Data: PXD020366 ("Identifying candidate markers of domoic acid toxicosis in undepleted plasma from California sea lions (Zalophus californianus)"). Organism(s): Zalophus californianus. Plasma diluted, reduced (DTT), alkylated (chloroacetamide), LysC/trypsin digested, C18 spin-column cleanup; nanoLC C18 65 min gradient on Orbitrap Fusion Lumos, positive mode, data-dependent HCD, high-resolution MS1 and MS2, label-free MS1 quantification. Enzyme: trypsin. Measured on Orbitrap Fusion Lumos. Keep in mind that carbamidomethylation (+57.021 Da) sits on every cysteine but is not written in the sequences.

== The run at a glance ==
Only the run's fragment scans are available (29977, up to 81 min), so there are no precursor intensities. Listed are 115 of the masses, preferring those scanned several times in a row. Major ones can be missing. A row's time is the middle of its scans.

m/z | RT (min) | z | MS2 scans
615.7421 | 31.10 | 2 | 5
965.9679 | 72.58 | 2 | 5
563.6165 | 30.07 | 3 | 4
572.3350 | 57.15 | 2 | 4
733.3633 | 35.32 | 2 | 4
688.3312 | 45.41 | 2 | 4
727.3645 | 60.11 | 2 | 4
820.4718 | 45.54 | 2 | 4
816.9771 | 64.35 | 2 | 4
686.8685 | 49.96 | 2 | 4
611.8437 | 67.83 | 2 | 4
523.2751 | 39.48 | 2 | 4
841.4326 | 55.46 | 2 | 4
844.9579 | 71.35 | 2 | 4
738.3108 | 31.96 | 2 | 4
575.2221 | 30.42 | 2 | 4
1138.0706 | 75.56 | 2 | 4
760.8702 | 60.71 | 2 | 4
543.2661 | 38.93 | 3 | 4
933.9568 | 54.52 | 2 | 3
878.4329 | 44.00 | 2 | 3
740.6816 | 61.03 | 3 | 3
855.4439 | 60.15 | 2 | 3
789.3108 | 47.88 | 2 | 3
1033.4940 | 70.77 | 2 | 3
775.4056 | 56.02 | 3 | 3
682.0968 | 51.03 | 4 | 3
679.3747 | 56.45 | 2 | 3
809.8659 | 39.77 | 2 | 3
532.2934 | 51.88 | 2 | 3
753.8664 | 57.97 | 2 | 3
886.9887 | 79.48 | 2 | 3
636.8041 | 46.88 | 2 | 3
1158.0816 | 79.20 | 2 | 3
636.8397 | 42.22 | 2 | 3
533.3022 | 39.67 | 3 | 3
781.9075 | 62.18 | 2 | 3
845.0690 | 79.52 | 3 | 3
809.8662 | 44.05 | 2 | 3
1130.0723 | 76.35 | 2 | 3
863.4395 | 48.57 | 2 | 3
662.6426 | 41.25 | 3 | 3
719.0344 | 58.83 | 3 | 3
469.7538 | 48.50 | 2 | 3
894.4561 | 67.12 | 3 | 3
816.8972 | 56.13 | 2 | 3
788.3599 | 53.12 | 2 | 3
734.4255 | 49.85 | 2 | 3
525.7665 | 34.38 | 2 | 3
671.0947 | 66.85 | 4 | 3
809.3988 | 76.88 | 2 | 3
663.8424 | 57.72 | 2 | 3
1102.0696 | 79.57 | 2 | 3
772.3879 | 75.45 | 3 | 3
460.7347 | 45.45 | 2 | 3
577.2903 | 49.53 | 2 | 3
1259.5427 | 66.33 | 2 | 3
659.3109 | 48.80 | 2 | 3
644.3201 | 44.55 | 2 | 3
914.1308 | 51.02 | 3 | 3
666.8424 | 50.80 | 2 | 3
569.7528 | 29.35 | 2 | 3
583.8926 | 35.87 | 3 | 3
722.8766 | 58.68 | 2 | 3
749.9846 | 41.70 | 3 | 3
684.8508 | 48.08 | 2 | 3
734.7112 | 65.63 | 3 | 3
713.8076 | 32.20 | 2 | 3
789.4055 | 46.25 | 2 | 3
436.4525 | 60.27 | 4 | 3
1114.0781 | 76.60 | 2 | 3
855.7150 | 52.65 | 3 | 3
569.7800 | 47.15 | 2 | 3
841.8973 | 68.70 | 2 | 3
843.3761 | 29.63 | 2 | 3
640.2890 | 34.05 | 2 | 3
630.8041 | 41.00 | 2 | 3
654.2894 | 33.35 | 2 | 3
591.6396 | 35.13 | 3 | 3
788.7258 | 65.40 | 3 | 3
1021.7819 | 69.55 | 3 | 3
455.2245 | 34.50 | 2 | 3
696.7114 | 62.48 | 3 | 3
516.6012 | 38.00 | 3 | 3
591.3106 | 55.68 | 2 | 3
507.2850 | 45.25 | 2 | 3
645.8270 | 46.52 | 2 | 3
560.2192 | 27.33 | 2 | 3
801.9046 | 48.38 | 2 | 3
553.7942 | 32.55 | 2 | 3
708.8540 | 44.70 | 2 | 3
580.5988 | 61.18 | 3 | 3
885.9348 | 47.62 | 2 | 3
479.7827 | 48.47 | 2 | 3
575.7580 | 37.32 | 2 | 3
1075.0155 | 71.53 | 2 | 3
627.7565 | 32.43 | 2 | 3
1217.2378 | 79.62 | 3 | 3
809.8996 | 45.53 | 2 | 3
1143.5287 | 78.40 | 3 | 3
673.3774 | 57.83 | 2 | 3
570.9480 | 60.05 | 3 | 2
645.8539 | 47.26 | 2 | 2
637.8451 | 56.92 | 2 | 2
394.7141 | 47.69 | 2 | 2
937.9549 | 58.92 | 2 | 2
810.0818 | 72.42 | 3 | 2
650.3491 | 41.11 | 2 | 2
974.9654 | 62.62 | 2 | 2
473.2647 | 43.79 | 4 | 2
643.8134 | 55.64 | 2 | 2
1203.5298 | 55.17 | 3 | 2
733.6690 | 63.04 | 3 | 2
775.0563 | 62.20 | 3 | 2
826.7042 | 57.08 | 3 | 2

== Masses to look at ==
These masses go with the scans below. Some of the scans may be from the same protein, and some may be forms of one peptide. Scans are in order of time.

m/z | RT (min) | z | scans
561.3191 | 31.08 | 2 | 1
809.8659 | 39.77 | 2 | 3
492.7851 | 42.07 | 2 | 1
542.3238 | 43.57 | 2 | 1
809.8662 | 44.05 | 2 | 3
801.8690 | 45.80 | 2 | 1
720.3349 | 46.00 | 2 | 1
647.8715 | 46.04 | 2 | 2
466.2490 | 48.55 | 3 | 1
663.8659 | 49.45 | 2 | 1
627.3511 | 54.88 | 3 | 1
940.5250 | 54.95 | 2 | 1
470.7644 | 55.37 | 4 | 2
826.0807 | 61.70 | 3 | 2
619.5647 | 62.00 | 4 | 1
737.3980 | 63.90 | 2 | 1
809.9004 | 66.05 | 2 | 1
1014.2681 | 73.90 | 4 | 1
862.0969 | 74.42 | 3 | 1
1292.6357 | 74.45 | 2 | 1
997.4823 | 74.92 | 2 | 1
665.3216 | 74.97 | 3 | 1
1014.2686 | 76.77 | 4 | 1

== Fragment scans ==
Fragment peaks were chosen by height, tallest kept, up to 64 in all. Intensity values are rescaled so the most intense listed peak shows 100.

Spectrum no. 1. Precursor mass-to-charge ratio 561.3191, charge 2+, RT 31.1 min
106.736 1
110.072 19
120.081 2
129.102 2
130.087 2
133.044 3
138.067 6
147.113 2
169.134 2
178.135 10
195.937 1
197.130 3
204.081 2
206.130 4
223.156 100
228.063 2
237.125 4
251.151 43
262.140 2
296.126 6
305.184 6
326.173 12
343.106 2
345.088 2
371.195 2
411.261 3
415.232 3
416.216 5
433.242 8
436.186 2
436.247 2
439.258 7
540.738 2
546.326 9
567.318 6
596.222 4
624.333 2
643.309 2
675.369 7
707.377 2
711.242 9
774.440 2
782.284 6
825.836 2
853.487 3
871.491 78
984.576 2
First choice: HIPVEIQGTK (prob. 99%)
From: Complement C3 (C3, A0A6J2C6Z1)
Marked peaks:
ion	m/z
y1	147.113
y3	305.184
y4	433.242
y5	546.326
y6	675.369
y7	774.440
y8	871.491
y8++	436.247
y9	984.576
b2	251.151
y1-H2O	129.102
y1-NH3	130.087
y4-H2O	415.232
y4-NH3	416.216
y8-H2O	853.487
a2	223.156
internal PV-CO	169.134
internal PV	197.130
internal PVE	326.173
internal EIQ	371.195
internal IPVE	439.258
internal PVEIQ	567.318
internal PVEIQG	624.333
imm(H)	110.072

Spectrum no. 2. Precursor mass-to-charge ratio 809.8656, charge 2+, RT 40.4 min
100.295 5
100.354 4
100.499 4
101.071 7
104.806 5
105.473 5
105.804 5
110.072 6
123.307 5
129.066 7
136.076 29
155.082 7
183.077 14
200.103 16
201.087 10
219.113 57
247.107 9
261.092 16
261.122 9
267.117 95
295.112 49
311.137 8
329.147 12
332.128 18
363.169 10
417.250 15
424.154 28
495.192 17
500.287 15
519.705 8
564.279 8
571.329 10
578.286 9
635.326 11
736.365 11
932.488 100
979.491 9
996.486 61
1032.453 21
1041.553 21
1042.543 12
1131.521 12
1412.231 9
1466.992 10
First choice: YMEAQPYTAM[+15.9949]GNVK (prob. 99%)
From: Complement C3 (C3, A0A6J2C6Z1)
Marked peaks:
ion	m/z
y4	417.250
y5	564.279
y6	635.326
y7	736.365
y9	996.486
b2	295.112
b3	424.154
b4	495.192
y5-CH4SO	500.287
y9-CH4SO	932.488
a2	267.117
internal EA-H2O	183.077
internal AQ	200.103
internal EA	201.087
internal ME	261.092
internal PY	261.122
internal EAQ-H2O	311.137
internal EAQ	329.147
internal MEA	332.128
imm(Q)	101.071
imm(Y)	136.076

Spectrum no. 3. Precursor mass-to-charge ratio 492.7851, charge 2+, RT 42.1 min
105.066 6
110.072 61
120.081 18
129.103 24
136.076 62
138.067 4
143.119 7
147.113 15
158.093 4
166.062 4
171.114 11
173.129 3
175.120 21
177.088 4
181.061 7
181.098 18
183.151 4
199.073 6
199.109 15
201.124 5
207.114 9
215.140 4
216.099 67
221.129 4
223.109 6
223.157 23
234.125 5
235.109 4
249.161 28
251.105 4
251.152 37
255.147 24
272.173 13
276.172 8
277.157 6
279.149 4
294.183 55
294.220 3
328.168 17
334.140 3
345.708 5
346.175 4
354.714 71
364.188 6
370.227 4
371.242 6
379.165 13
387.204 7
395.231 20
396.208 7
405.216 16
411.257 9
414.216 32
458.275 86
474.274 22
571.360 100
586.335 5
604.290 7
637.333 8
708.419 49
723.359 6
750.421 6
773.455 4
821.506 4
First choice: YLHLSVPR (prob. 99%)
From: Complement C3 (C3, A0A6J2C6Z1)
Marked peaks:
ion	m/z
y1	175.120
y2	272.173
y3	371.242
y4	458.275
y5	571.360
y6	708.419
y6++	354.714
y7	821.506
y7++	411.257
b2	277.157
b3	414.216
y1-NH3	158.093
y2-NH3	255.147
y4-NH3++	221.129
y6-H2O++	345.708
b3-H2O	396.208
a2	249.161
internal LS-CO	173.129
internal LS	201.124
internal LH-CO	223.157
internal LH	251.152
imm(H)	110.072
imm(Y)	136.076

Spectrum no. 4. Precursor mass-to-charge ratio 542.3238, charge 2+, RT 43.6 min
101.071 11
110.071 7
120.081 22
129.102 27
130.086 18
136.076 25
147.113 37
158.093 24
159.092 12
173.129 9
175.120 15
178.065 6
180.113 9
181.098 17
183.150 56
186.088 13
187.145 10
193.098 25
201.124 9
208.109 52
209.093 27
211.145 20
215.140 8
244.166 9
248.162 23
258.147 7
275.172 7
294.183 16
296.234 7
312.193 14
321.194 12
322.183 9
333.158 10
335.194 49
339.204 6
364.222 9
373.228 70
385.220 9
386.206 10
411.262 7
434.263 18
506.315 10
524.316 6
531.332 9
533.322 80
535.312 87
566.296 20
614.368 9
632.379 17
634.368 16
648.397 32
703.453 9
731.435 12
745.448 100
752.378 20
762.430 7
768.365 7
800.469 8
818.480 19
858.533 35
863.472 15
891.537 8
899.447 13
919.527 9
First choice: QPLPITVSTK (prob. 99%)
From: Complement C3 (C3, A0A6J2C6Z1)
Marked peaks:
ion	m/z
y1	147.113
y2	248.162
y3	335.194
y4	434.263
y5	535.312
y6	648.397
y7	745.448
y7++	373.228
y8	858.533
b3	339.204
y1-H2O	129.102
y1-NH3	130.086
y7-H2O++	364.222
b2-H2O	208.109
b2-NH3	209.093
b3-H2O	321.194
b5-H2O	531.332
b6-H2O	632.379
b8-H2O	818.480
b9-H2O	919.527
a1	101.071
parent-H2O++	533.322
internal TV-CO	173.129
internal PL-CO	183.150
internal IT-CO	187.145
internal TV	201.124
internal PL	211.145
internal IT	215.140
internal PIT-H2O	294.183
internal PIT	312.193
internal PITV	411.262

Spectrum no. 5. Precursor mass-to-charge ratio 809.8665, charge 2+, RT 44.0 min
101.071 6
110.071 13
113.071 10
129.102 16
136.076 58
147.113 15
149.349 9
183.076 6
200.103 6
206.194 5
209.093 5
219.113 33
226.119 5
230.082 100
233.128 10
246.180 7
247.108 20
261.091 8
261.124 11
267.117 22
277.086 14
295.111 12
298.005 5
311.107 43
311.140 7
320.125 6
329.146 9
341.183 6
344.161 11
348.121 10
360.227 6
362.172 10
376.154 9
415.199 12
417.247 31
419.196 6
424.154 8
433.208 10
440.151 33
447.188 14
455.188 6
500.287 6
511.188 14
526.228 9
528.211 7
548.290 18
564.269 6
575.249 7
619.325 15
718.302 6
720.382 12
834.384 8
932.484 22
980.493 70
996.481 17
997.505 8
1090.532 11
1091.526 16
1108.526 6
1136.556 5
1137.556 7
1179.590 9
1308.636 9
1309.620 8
First choice: YM[+15.9949]EAQPYTAMGNVK (prob. 99%)
From: Complement C3 (C3, A0A6J2C6Z1)
Marked peaks:
ion	m/z
y1	147.113
y2	246.180
y3	360.227
y4	417.247
y5	548.290
y6	619.325
y7	720.382
y9	980.493
y11	1179.590
y12	1308.636
b2	311.107
b3	440.151
b4	511.188
y1-H2O	129.102
y10-H2O	1090.532
y10-NH3	1091.526
b2-CH4SO	247.108
b3-CH4SO	376.154
b4-CH4SO	447.188
b5-CH4SO	575.249
internal AQ	200.103
internal QP	226.119
internal PY-CO	233.128
internal PY	261.124
internal M[+15.9949]E	277.086
internal EAQ	329.146
internal PYT-H2O	344.161
internal PYT	362.172
internal PYTA	433.208
imm(Q)	101.071
imm(Y)	136.076

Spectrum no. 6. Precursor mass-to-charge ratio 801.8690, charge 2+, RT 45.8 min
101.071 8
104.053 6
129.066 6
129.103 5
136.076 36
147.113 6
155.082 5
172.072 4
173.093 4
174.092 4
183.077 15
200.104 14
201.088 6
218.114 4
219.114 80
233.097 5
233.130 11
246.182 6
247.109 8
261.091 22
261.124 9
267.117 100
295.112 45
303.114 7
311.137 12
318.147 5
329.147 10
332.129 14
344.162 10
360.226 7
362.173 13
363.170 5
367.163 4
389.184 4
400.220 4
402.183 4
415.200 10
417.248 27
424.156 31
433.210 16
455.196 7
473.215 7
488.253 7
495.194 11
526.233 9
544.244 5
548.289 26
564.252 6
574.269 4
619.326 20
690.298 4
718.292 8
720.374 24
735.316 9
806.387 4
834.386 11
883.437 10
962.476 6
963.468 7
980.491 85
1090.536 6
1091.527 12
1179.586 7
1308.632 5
Relative to scan 2, the neutral mass is about 15.99 Da lighter. Shared peaks include scan 2's b2, b3, b4 and y4. Shifted by that mass: scan 2's y5 to 548.289, y6 to 619.326, y7 to 720.374, y9 to 980.491.
First choice: YMEAQPYTAMGNVK (prob. 99%)
From: Complement C3 (C3, A0A6J2C6Z1)
Marked peaks:
ion	m/z
y1	147.113
y2	246.182
y3	360.226
y4	417.248
y5	548.289
y6	619.326
y7	720.374
y8	883.437
y9	980.491
y11	1179.586
y12	1308.632
b2	295.112
b3	424.156
b4	495.194
y1-H2O	129.103
y4-NH3	400.220
y9-H2O	962.476
y9-NH3	963.468
y10-H2O	1090.536
y10-NH3	1091.527
a2	267.117
internal TA-H2O	155.082
internal GN	172.072
internal TA	173.093
internal EA-H2O	183.077
internal AQ	200.104
internal EA	201.088
internal ME-CO	233.097
internal PY-CO	233.130
internal ME	261.091
internal PY	261.124
internal MGN	303.114
internal EAQ-H2O	311.137
internal EAQ	329.147
internal MEA	332.129
internal PYT-H2O	344.162
internal PYT	362.173
internal QPY	389.184
internal MGNV	402.183
internal PYTA	433.210
internal PYTAM	564.252
imm(Q)	101.071
imm(M)	104.053
imm(Y)	136.076

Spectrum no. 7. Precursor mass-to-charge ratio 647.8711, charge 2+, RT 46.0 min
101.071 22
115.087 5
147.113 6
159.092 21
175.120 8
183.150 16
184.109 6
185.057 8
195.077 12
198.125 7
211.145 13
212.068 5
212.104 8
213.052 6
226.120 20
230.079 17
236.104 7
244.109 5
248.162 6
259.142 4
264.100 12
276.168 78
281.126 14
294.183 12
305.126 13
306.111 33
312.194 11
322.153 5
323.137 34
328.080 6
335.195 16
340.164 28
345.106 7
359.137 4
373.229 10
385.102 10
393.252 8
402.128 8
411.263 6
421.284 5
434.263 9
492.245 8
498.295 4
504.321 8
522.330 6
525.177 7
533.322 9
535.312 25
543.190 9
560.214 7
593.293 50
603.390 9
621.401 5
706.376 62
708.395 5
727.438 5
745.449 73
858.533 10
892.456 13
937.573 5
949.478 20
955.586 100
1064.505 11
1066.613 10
Compared with scan 4, the neutral mass is about 211.09 Da heavier. Recurring here: scan 4's y1, y2, y3, y4, y5, y7, y7++ and y8.
First choice: NPQPLPITVSTK (prob. 99%)
From: Complement C3 (C3, A0A6J2C6Z1)
Marked peaks:
ion	m/z
y1	147.113
y2	248.162
y3	335.195
y4	434.263
y5	535.312
y7	745.449
y7++	373.229
y8	858.533
y9	955.586
b2	212.104
b3	340.164
y7-H2O	727.438
y9-H2O	937.573
y10-NH3	1066.613
y10-H2O++	533.322
b2-NH3	195.077
b3-H2O	322.153
b3-NH3	323.137
a2	184.109
internal PIT-H2O	294.183
internal PIT	312.194
internal PITV	411.263
internal PLPI	421.284
internal PITVS	498.295
internal PLPIT	522.330
internal PLPITV	621.401
imm(Q)	101.071
Likely co-fragmented peptide: DNDGWITTDTR (2+, m/z 647.29): y1 175.120, b2 230.079, y2 276.168, b3 345.106, b4 402.128, y4 492.245, y5 593.293, y6 706.376, y7 892.456, y8 949.478, y9 1064.505

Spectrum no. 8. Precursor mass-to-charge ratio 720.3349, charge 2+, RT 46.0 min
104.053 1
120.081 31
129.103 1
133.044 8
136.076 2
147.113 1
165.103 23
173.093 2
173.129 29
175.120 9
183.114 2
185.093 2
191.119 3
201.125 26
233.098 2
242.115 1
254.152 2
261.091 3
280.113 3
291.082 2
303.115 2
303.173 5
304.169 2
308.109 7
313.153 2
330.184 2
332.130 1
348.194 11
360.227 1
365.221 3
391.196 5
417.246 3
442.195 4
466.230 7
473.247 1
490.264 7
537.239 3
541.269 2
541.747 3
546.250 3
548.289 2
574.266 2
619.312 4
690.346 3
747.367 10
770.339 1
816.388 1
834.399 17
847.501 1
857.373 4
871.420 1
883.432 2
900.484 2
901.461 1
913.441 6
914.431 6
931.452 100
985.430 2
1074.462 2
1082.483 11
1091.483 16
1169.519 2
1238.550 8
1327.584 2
Relative to scan 6, the neutral mass is about 163.07 Da lighter. The peaks in common include scan 6's y1, y3, y4, y5, y6 and y8. Shifted by that mass: that scan's b3 to 261.091 (b2 here), b4 to 332.130 (b3 here).
First choice: MEAQPYTAMGNVK (prob. 90%)
From: Complement C3 (C3, A0A6J2C6Z1)
Marked peaks:
ion	m/z
y1	147.113
y3	360.227
y4	417.246
y5	548.289
y6	619.312
y8	883.432
b2	261.091
b3	332.130
y1-H2O	129.103
a2	233.098
imm(M)	104.053
imm(Y)	136.076

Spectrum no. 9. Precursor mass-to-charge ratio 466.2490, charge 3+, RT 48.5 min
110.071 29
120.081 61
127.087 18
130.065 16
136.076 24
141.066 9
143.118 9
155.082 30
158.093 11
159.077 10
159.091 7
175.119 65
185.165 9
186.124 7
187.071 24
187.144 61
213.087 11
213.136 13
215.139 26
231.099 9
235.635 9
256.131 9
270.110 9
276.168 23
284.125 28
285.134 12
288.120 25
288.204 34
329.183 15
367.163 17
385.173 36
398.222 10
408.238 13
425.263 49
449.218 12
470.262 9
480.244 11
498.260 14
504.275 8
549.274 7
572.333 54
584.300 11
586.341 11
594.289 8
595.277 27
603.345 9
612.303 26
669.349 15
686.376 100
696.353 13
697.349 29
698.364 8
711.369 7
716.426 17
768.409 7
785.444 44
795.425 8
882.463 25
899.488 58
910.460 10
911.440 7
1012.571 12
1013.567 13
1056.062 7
First choice: PGETLNVNFHLR (prob. 99%)
From: Complement C3 (C3, A0A6J2C6Z1)
Marked peaks:
ion	m/z
y1	175.119
y2	288.204
y3	425.263
y3++	213.136
y4	572.333
y5	686.376
y6	785.444
y7	899.488
y8	1012.571
b2	155.082
b3	284.125
b4	385.173
b5	498.260
b6	612.303
b7	711.369
y1-NH3	158.093
y3-NH3	408.238
y5-NH3	669.349
y7-NH3	882.463
b4-H2O	367.163
b5-H2O	480.244
b6-H2O	594.289
b6-NH3	595.277
a2	127.087
a3	256.131
a5	470.262
internal GE-CO	159.077
internal GE	187.071
internal TL-CO	187.144
internal ET-H2O	213.087
internal TL	215.139
internal ET	231.099
internal GET-H2O	270.110
internal FH	285.134
internal GET	288.120
internal TLN	329.183
internal FHL	398.222
imm(H)	110.071
imm(F)	120.081
y8 M+1	1013.567

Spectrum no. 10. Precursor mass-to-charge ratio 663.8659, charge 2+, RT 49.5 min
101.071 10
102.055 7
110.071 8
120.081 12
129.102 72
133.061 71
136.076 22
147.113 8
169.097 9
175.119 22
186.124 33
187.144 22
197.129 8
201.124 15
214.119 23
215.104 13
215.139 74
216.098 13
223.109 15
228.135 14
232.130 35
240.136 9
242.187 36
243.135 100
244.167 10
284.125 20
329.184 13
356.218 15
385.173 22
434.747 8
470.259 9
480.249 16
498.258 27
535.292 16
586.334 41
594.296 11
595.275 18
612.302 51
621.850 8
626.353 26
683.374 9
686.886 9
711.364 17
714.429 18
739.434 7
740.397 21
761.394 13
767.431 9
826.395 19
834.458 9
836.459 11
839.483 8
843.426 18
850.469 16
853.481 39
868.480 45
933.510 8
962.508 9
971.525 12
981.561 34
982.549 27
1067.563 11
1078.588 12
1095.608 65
First choice: LELKPGETLNVN (prob. 99%)
From: Complement C3 (C3, A0A6J2C6Z1)
Marked peaks:
ion	m/z
y1	133.061
y2	232.130
y8	843.426
y9	971.525
b2	243.135
b3	356.218
b7	767.431
b8	868.480
b8++	434.747
b9	981.561
b10	1095.608
y2-H2O	214.119
y2-NH3	215.104
y8-NH3	826.395
y10-NH3	1067.563
b8-H2O	850.469
b10-NH3	1078.588
a2	215.139
a7	739.434
internal PGE	284.125
internal TLN	329.184
internal PGET	385.173
internal PGETL	498.258
internal PGETLN	612.302
imm(E)	102.055

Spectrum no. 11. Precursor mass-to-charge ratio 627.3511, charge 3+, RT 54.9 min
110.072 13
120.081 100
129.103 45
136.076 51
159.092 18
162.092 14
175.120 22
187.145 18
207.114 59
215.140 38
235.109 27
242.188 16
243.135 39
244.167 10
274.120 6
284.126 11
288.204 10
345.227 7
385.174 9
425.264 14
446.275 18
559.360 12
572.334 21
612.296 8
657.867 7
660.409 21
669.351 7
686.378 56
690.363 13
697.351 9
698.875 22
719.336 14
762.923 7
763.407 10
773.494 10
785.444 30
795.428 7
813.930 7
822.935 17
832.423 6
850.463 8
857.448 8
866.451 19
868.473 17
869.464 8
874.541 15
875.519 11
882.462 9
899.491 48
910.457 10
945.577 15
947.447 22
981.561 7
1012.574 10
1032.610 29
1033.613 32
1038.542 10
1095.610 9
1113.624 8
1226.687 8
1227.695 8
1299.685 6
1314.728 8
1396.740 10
Compared with scan 9, the neutral mass is about 483.31 Da heavier. Recurring here: that scan's y1, y2, y3, y4, y5, y6, y7 and y8. Moved by the same mass: that scan's b5 to 981.561 (b9 here), b6 to 1095.610 (b10 here).
First choice: LELKPGETLNVNFHLR (prob. 99%)
From: Complement C3 (C3, A0A6J2C6Z1)
Marked peaks:
ion	m/z
y1	175.120
y2	288.204
y3	425.264
y4	572.334
y5	686.378
y6	785.444
y7	899.491
y8	1012.574
y9	1113.624
y11	1299.685
y12	1396.740
y12++	698.875
y13++	762.923
b2	243.135
b9	981.561
b10	1095.610
y5-NH3	669.351
y7-NH3	882.462
y12-NH3++	690.363
a2	215.140
internal LK	242.188
internal PGE	284.126
internal PGET	385.174
imm(H)	110.072
imm(F)	120.081

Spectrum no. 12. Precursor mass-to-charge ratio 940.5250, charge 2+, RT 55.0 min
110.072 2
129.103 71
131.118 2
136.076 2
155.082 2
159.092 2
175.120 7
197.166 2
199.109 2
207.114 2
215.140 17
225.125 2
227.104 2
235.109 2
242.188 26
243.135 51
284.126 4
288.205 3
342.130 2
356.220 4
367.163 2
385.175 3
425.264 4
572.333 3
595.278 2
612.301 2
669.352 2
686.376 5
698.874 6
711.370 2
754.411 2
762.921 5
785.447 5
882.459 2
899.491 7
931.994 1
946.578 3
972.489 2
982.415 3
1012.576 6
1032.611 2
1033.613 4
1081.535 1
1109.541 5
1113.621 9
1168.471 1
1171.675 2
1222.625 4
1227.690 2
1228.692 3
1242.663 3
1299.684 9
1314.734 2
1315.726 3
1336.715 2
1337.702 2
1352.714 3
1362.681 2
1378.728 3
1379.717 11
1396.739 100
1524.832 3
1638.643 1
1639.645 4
The same neutral mass as scan 11, at another charge and at about the same time. The peaks in common include that scan's y6, y7, y8, y9, y11, y12, y12++ and y13++.
First choice: LELKPGETLNVNFHLR (prob. 99%)
From: Complement C3 (C3, A0A6J2C6Z1)
Marked peaks:
ion	m/z
y1	175.120
y2	288.205
y3	425.264
y4	572.333
y5	686.376
y6	785.447
y7	899.491
y8	1012.576
y9	1113.621
y10	1242.663
y11	1299.684
y12	1396.739
y12++	698.874
y13	1524.832
y13++	762.921
b2	243.135
b3	356.220
y5-NH3	669.352
y7-NH3	882.459
y12-H2O	1378.728
y12-NH3	1379.717
y13-NH3++	754.411
b2-H2O	225.125
a2	215.140
internal PG	155.082
internal LK	242.188
internal PGE	284.126
internal PGET	385.175
internal PGETLN	612.301
imm(H)	110.072

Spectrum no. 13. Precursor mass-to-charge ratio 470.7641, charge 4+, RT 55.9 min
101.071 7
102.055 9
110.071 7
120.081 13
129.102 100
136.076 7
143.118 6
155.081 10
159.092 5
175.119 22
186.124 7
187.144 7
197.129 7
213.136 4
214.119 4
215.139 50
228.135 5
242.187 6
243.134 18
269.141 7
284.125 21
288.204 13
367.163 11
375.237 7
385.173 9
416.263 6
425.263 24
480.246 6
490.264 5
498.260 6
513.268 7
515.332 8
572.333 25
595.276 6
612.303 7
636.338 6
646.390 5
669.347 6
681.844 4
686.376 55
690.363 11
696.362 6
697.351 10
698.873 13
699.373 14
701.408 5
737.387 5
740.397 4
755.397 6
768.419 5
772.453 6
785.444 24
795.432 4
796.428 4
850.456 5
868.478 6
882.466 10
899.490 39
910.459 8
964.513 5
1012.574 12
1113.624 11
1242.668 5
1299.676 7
The same neutral mass as scan 11, in a different charge state. Shared peaks include scan 11's y4, y5, y6, y7, y8, y9, y11 and y12++.
First choice: LELKPGETLNVNFHLR (prob. 99%)
From: Complement C3 (C3, A0A6J2C6Z1)
Marked peaks:
ion	m/z
y1	175.119
y2	288.204
y3	425.263
y3++	213.136
y4	572.333
y5	686.376
y6	785.444
y7	899.490
y8	1012.574
y9	1113.624
y10	1242.668
y11	1299.676
y12++	698.873
b2	243.134
b8	868.478
y5-NH3	669.347
y6-NH3	768.419
y7-NH3	882.466
y12-NH3++	690.363
a2	215.139
internal PG	155.081
internal NV-CO	186.124
internal NV	214.119
internal LN	228.135
internal LK	242.187
internal PGE	284.125
internal PGET	385.173
internal PGETL	498.260
internal PGETLN	612.303
imm(E)	102.055
imm(H)	110.071
imm(F)	120.081
y12++ M+1	699.373

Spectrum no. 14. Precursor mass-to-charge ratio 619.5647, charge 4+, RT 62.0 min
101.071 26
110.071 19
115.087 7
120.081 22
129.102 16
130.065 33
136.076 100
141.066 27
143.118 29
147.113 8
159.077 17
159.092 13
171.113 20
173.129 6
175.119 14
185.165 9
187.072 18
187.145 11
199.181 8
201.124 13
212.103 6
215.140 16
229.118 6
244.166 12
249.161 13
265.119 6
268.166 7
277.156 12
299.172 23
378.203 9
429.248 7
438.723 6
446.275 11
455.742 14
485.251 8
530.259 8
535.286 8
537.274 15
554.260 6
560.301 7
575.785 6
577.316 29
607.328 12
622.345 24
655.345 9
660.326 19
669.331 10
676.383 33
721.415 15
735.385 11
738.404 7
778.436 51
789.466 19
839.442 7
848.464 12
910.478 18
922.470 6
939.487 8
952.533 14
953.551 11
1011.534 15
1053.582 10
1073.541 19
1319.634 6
First choice: ADPNQERTIAYYTYLVMNKGK (prob. 90%)
From: Complement C3 (C3, A0A6J2C6Z1)
Marked peaks:
ion	m/z
y1	147.113
y4	446.275
y5	577.316
y6	676.383
y7	789.466
y8	952.533
y9	1053.582
b2	187.072
y1-H2O	129.102
y4-NH3	429.248
a2	159.077
internal TYL	378.203
imm(Q)	101.071
imm(Y)	136.076

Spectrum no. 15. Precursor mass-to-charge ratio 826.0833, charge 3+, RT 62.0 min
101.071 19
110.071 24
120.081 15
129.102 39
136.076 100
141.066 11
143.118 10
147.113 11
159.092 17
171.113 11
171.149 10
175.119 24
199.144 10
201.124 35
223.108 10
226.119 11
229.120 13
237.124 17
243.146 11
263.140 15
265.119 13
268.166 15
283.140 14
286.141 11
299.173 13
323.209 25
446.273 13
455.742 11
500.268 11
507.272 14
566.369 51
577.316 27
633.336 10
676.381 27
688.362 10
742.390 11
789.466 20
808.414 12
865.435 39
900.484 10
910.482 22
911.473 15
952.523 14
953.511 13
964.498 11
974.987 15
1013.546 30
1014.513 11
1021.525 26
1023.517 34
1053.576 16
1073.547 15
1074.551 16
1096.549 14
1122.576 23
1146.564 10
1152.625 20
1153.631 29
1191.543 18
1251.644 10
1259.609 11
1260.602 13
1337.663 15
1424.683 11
First choice: ADPNQERTIAYYTYLVMNKGK isolated at M+1 (prob. 90%)
From: Complement C3 (C3, A0A6J2C6Z1)
Marked peaks:
ion	m/z
y1	147.113
y4	446.273
y5	577.316
y6	676.381
y7	789.466
y8	952.523
y9	1053.576
b10	1096.549
b11	1259.609
y1-H2O	129.102
imm(Q)	101.071
imm(Y)	136.076
b11 M+1	1260.602

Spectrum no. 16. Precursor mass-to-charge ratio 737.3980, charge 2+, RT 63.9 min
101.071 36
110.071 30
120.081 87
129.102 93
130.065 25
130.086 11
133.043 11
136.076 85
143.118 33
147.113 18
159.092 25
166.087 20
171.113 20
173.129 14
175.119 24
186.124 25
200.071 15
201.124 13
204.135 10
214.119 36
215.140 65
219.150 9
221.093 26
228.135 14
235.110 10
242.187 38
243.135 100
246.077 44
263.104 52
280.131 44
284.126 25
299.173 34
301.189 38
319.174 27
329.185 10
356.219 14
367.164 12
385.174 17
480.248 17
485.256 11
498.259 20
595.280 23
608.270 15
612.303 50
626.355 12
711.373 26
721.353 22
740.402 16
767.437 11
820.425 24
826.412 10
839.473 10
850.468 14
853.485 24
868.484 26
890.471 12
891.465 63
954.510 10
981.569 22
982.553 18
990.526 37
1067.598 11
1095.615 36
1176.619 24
Relative to scan 10, this peptide measures about 147.06 Da heavier. Shared peaks include scan 10's b2, b3, b7, b8, b9 and b10. Shifted by that mass: that scan's y1 to 280.131 (y2 here).
First choice: LELKPGETLNVNF (prob. 99%)
From: Complement C3 (C3, A0A6J2C6Z1)
Marked peaks:
ion	m/z
y1	166.087
y2	280.131
b2	243.135
b3	356.219
b7	767.437
b8	868.484
b9	981.569
b10	1095.615
y2-NH3	263.104
b8-H2O	850.468
a2	215.140
internal PGE	284.126
internal TLN	329.185
internal PGET	385.174
internal PGETL	498.259
internal PGETLN	612.303
imm(F)	120.081

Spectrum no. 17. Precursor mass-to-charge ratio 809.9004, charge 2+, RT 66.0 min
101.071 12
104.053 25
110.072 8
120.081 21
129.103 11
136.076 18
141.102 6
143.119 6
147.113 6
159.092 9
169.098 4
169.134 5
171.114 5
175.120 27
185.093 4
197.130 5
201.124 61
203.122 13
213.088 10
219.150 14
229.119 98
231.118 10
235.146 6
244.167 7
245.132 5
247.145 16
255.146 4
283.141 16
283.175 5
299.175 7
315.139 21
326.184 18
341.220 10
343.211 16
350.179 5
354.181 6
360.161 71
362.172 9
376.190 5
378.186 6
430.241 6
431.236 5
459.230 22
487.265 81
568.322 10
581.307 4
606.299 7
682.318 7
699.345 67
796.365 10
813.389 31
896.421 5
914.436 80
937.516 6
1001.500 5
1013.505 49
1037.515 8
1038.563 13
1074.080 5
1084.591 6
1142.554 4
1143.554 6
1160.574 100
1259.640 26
First choice: DLMVFVTNPDGSPAR (prob. 99%)
From: Complement C3 (C3, A0A6J2C6Z1)
Marked peaks:
ion	m/z
y1	175.120
y3	343.211
y4	430.241
y5	487.265
y7	699.345
y7++	350.179
y8	813.389
y9	914.436
y10	1013.505
y11	1160.574
y12	1259.640
b2	229.119
b3	360.161
b4	459.230
b5	606.299
y3-NH3	326.184
y7-NH3	682.318
y8-NH3	796.365
y9-H2O	896.421
y11-H2O	1142.554
y11-NH3	1143.554
a2	201.124
a4	431.236
internal PA-CO	141.102
internal PA	169.098
internal SP	185.093
internal MV-CO	203.122
internal PD	213.088
internal VF-CO	219.150
internal MV	231.118
internal LM	245.132
internal VF	247.145
internal MVF	378.186
imm(M)	104.053
imm(F)	120.081

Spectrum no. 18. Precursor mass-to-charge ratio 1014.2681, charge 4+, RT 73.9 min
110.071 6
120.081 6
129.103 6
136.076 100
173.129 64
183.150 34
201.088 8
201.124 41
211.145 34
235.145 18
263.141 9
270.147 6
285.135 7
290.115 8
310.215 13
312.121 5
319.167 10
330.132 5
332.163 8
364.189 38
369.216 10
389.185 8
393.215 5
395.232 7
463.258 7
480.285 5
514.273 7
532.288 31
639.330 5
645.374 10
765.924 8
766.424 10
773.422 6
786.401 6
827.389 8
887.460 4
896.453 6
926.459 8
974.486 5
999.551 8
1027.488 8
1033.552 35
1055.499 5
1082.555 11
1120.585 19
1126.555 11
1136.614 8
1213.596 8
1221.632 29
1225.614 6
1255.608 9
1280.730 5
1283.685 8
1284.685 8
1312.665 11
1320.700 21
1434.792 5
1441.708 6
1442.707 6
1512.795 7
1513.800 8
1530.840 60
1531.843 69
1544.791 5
First choice: SLYVSVTVVLHSGSDMVEAEYSGIPIVTSPYQIHFTK (prob. 85%); or something else (prob. 15%)
From: Complement C3 (C3, A0A6J2C6Z1)
Marked peaks:
ion	m/z
y3	395.232
y4	532.288
y5	645.374
y8	1033.552
y9	1120.585
y10	1221.632
y11	1320.700
y13	1530.840
y13++	765.924
b2	201.124
b3	364.189
b4	463.258
b15	1544.791
y1-H2O	129.103
y13-NH3	1513.800
a2	173.129
internal IP-CO	183.150
internal EA	201.088
internal IP	211.145
internal YV-CO	235.145
internal YV	263.141
internal HF	285.135
internal PIV	310.215
internal EAE-H2O	312.121
internal EAE	330.132
internal PYQ	389.185
internal PYQIH	639.330
internal PYQIHF	786.401
imm(H)	110.071
imm(F)	120.081
imm(Y)	136.076
y13++ M+1	766.424
y13 M+1	1531.843

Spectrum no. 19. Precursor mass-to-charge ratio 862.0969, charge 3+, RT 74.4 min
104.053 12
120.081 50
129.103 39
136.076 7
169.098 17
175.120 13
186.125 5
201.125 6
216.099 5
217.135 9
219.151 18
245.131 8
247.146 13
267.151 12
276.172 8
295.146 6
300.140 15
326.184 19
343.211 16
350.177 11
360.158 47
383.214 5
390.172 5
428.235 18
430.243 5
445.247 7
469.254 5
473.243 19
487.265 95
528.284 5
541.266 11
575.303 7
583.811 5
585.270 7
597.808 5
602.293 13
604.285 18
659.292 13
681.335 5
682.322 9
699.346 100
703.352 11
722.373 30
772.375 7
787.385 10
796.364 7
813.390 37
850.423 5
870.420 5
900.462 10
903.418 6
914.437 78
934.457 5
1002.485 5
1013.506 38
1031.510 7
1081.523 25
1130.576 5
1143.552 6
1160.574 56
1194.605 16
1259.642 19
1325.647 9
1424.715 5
Against scan 17, the neutral mass is about 965.48 Da heavier. Recurring here: scan 17's y5, y7, y7++, y8, y9, y10, y11 and y12. Shifted by that mass: that scan's b2 to 1194.605 (b10 here), b3 to 1325.647 (b11 here), b4 to 1424.715 (b12 here).
First choice: FFKPAMPFDLMVFVTNPDGSPAR (prob. 99%)
From: Complement C3 (C3, A0A6J2C6Z1)
Marked peaks:
ion	m/z
y1	175.120
y3	343.211
y4	430.243
y5	487.265
y6	602.293
y7	699.346
y7++	350.177
y8	813.390
y9	914.437
y10	1013.506
y11	1160.574
y12	1259.642
b2	295.146
b6	722.373
b9	1081.523
b9++	541.266
b10	1194.605
b10++	597.808
b11	1325.647
b12	1424.715
y3-NH3	326.184
y5-H2O	469.254
y6-NH3	585.270
y7-H2O	681.335
y7-NH3	682.322
y8-NH3	796.364
y11-NH3	1143.552
a2	267.151
internal PA	169.098
internal VT	201.125
internal TN	216.099
internal PF-CO	217.135
internal VF-CO	219.151
internal PF	245.131
internal VF	247.146
internal FK	276.172
internal PAM	300.140
internal PFD	360.158
internal KPAM	428.235
internal PFDL	473.243
internal PFDLM	604.285
internal PAMPFD	659.292
internal PFDLMV	703.352
imm(M)	104.053
imm(F)	120.081

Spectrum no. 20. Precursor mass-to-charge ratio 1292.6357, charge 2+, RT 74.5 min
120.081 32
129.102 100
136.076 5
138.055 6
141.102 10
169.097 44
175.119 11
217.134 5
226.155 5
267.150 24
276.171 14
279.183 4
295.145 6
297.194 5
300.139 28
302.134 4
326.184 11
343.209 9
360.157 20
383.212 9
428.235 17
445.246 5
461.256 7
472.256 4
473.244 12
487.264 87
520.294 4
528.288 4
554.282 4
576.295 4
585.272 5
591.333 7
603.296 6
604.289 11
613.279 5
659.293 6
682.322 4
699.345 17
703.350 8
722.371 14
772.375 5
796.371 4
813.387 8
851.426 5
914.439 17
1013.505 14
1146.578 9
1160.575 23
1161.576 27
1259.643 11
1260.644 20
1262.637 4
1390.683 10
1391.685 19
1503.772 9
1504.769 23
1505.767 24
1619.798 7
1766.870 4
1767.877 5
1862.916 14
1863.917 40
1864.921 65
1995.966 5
Same neutral mass as scan 19, at another charge and at about the same time. Recurring here: scan 19's y3, y5, y7, y8, y9, y10, y11 and y12.
First choice: FFKPAMPFDLMVFVTNPDGSPAR (prob. 99%)
From: Complement C3 (C3, A0A6J2C6Z1)
Marked peaks:
ion	m/z
y1	175.119
y3	343.209
y5	487.264
y7	699.345
y8	813.387
y9	914.439
y10	1013.505
y11	1160.575
y12	1259.643
y13	1390.683
y14	1503.772
y17	1862.916
b2	295.145
b4	520.294
b5	591.333
b6	722.371
y3-NH3	326.184
y7-NH3	682.322
a2	267.150
internal KPA	297.194
internal PAM	300.139
internal PFD	360.157
internal KPAM	428.235
internal PFDL	473.244
internal PAMPFD	659.293
internal PFDLMV	703.350
imm(F)	120.081
y11 M+1	1161.576

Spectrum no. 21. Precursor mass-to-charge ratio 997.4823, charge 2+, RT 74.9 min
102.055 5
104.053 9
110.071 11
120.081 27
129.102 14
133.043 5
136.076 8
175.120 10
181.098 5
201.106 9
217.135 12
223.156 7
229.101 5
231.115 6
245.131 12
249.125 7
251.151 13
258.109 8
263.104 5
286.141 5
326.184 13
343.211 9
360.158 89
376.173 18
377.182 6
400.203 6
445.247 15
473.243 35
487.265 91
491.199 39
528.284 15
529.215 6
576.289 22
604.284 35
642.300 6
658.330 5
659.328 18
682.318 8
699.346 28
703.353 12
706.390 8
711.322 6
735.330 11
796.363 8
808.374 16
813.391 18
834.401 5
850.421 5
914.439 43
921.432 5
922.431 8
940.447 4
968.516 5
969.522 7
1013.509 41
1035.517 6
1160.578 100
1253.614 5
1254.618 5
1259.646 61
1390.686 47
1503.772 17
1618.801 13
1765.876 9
Against scan 17, this peptide measures about 375.16 Da heavier. Recurring here: that scan's y3, y5, y7, y8, y9, y10, y11 and y12. Shifted by that mass: scan 17's b2 to 604.284 (b5 here), b3 to 735.330 (b6 here), b4 to 834.401 (b7 here).
First choice: MPFDLMVFVTNPDGSPAR (prob. 99%)
From: Complement C3 (C3, A0A6J2C6Z1)
Marked peaks:
ion	m/z
y1	175.120
y3	343.211
y5	487.265
y7	699.346
y8	813.391
y9	914.439
y10	1013.509
y11	1160.578
y12	1259.646
y13	1390.686
y14	1503.772
y15	1618.801
y16	1765.876
b2	229.101
b3	376.173
b4	491.199
b5	604.284
b6	735.330
b7	834.401
y3-NH3	326.184
y7-NH3	682.318
y8-NH3	796.363
a2	201.106
a5	576.289
internal PF-CO	217.135
internal PF	245.131
internal FD	263.104
internal PFD	360.158
internal PFDL	473.243
internal PFDLMV	703.353
imm(M)	104.053
imm(F)	120.081

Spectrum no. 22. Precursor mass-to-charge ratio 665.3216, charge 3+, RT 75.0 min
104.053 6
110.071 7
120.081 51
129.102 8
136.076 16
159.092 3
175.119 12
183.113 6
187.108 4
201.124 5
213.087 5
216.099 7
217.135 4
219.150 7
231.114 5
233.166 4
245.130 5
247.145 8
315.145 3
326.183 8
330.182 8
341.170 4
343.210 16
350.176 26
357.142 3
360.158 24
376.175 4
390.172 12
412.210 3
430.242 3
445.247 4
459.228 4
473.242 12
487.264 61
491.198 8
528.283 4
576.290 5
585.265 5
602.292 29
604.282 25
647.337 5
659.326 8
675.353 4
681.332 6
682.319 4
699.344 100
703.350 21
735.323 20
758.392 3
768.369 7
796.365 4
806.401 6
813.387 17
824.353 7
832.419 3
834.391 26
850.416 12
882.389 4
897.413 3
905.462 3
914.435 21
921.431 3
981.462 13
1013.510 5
The same neutral mass as scan 21, in a different charge state and at about the same time. Shared peaks include scan 21's b7, y1, y3, y5, y7, y8, y9 and y10.
First choice: MPFDLMVFVTNPDGSPAR (prob. 99%)
From: Complement C3 (C3, A0A6J2C6Z1)
Marked peaks:
ion	m/z
y1	175.119
y3	343.210
y4	430.242
y5	487.264
y6	602.292
y7	699.344
y7++	350.176
y8	813.387
y9	914.435
y10	1013.510
b4	491.198
b5	604.282
b6	735.323
b7	834.391
b8	981.462
y3-NH3	326.183
y6-NH3	585.265
y7-H2O	681.332
y7-NH3	682.319
y7-H2O++	341.170
y8-NH3	796.365
y9-NH3	897.413
a5	576.290
a7	806.401
parent-H2O+++	659.326
internal VT-H2O	183.113
internal VT	201.124
internal PD	213.087
internal TN	216.099
internal PF-CO	217.135
internal VF-CO	219.150
internal PF	245.130
internal VF	247.145
internal PDGS	357.142
internal PFD	360.158
internal DLMV	459.228
internal PFDL	473.242
internal PFDLMV	703.350
imm(M)	104.053
imm(F)	120.081

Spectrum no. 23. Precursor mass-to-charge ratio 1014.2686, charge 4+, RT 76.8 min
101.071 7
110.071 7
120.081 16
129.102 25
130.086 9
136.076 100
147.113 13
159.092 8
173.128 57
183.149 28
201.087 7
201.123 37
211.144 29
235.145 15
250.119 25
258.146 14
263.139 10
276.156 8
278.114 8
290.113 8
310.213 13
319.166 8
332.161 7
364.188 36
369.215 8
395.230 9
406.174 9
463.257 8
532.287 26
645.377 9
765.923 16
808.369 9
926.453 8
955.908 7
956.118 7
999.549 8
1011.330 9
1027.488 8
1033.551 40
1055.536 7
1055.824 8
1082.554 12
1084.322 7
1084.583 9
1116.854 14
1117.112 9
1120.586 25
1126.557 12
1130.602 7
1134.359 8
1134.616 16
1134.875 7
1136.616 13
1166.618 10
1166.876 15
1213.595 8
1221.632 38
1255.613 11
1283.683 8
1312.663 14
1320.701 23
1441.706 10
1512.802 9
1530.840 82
Same precursor as scan 18, but 3 min later. The peaks in common include that scan's y4, y5, y8, y9, y10, y11, y13 and y13++.
First choice: SLYVSVTVVLHSGSDMVEAEYSGIPIVTSPYQIHFTK (prob. 80%); or SIYVSATVILQSGSDM[+15.9949]VEAERTGIPIVTSPYQIHFTK (prob. 5%)
The evidence is split between these peptides.
From: Complement C3 (C3, A0A6J2C6Z1), if the peptide is right
Marked peaks, taking the likeliest candidate:
ion	m/z
y1	147.113
y3	395.230
y4	532.287
y5	645.377
y8	1033.551
y9	1120.586
y10	1221.632
y11	1320.701
y13	1530.840
y13++	765.923
b2	201.123
b3	364.188
b4	463.257
y1-H2O	129.102
y1-NH3	130.086
a2	173.128
internal IP-CO	183.149
internal EA	201.087
internal IP	211.144
internal YV-CO	235.145
internal SGI	258.146
internal YV	263.139
internal PIV	310.213
imm(Q)	101.071
imm(H)	110.071
imm(F)	120.081
imm(Y)	136.076

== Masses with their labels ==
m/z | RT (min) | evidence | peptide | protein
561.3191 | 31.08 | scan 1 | HIPVEIQGTK | Complement C3 (A0A6J2C6Z1)
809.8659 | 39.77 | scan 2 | YMEAQPYTAM[+15.9949]GNVK | Complement C3 (A0A6J2C6Z1)
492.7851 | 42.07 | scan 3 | YLHLSVPR | Complement C3 (A0A6J2C6Z1)
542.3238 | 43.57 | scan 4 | QPLPITVSTK | Complement C3 (A0A6J2C6Z1)
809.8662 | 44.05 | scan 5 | YM[+15.9949]EAQPYTAMGNVK | Complement C3 (A0A6J2C6Z1)
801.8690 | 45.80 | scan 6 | YMEAQPYTAMGNVK | Complement C3 (A0A6J2C6Z1)
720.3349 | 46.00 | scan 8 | MEAQPYTAMGNVK | Complement C3 (A0A6J2C6Z1)
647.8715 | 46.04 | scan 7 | NPQPLPITVSTK | Complement C3 (A0A6J2C6Z1)
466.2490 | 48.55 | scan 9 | PGETLNVNFHLR | Complement C3 (A0A6J2C6Z1)
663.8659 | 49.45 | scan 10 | LELKPGETLNVN | Complement C3 (A0A6J2C6Z1)
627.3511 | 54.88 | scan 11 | LELKPGETLNVNFHLR | Complement C3 (A0A6J2C6Z1)
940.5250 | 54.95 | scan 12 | LELKPGETLNVNFHLR | Complement C3 (A0A6J2C6Z1)
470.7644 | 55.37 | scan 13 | LELKPGETLNVNFHLR | Complement C3 (A0A6J2C6Z1)
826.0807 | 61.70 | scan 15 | ADPNQERTIAYYTYLVMNKGK isolated at M+1 | Complement C3 (A0A6J2C6Z1)
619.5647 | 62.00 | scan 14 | ADPNQERTIAYYTYLVMNKGK | Complement C3 (A0A6J2C6Z1)
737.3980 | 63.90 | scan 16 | LELKPGETLNVNF | Complement C3 (A0A6J2C6Z1)
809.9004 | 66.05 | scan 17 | DLMVFVTNPDGSPAR | Complement C3 (A0A6J2C6Z1)
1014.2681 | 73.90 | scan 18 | SLYVSVTVVLHSGSDMVEAEYSGIPIVTSPYQIHFTK | Complement C3 (A0A6J2C6Z1)
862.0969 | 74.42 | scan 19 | FFKPAMPFDLMVFVTNPDGSPAR | Complement C3 (A0A6J2C6Z1)
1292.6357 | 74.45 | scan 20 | FFKPAMPFDLMVFVTNPDGSPAR | Complement C3 (A0A6J2C6Z1)
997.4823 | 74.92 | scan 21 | MPFDLMVFVTNPDGSPAR | Complement C3 (A0A6J2C6Z1)
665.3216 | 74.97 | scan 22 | MPFDLMVFVTNPDGSPAR | Complement C3 (A0A6J2C6Z1)
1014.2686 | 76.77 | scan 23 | SLYVSVTVVLHSGSDMVEAEYSGIPIVTSPYQIHFTK (uncertain) | Complement C3 (A0A6J2C6Z1), if the peptide is right

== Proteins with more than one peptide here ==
- Scans 1, 2, 3, 4, 5, 6, 7, 8, 9, 10, 11, 12, 13, 14, 15, 16, 17, 18, 19, 20, 21 and 22: 15 peptides of Complement C3 (C3, A0A6J2C6Z1). These scans cover residues 321-357, 361-393, 413-424, 437-450 and 452-496 of its 1661 residues. Scan 23 may belong here too.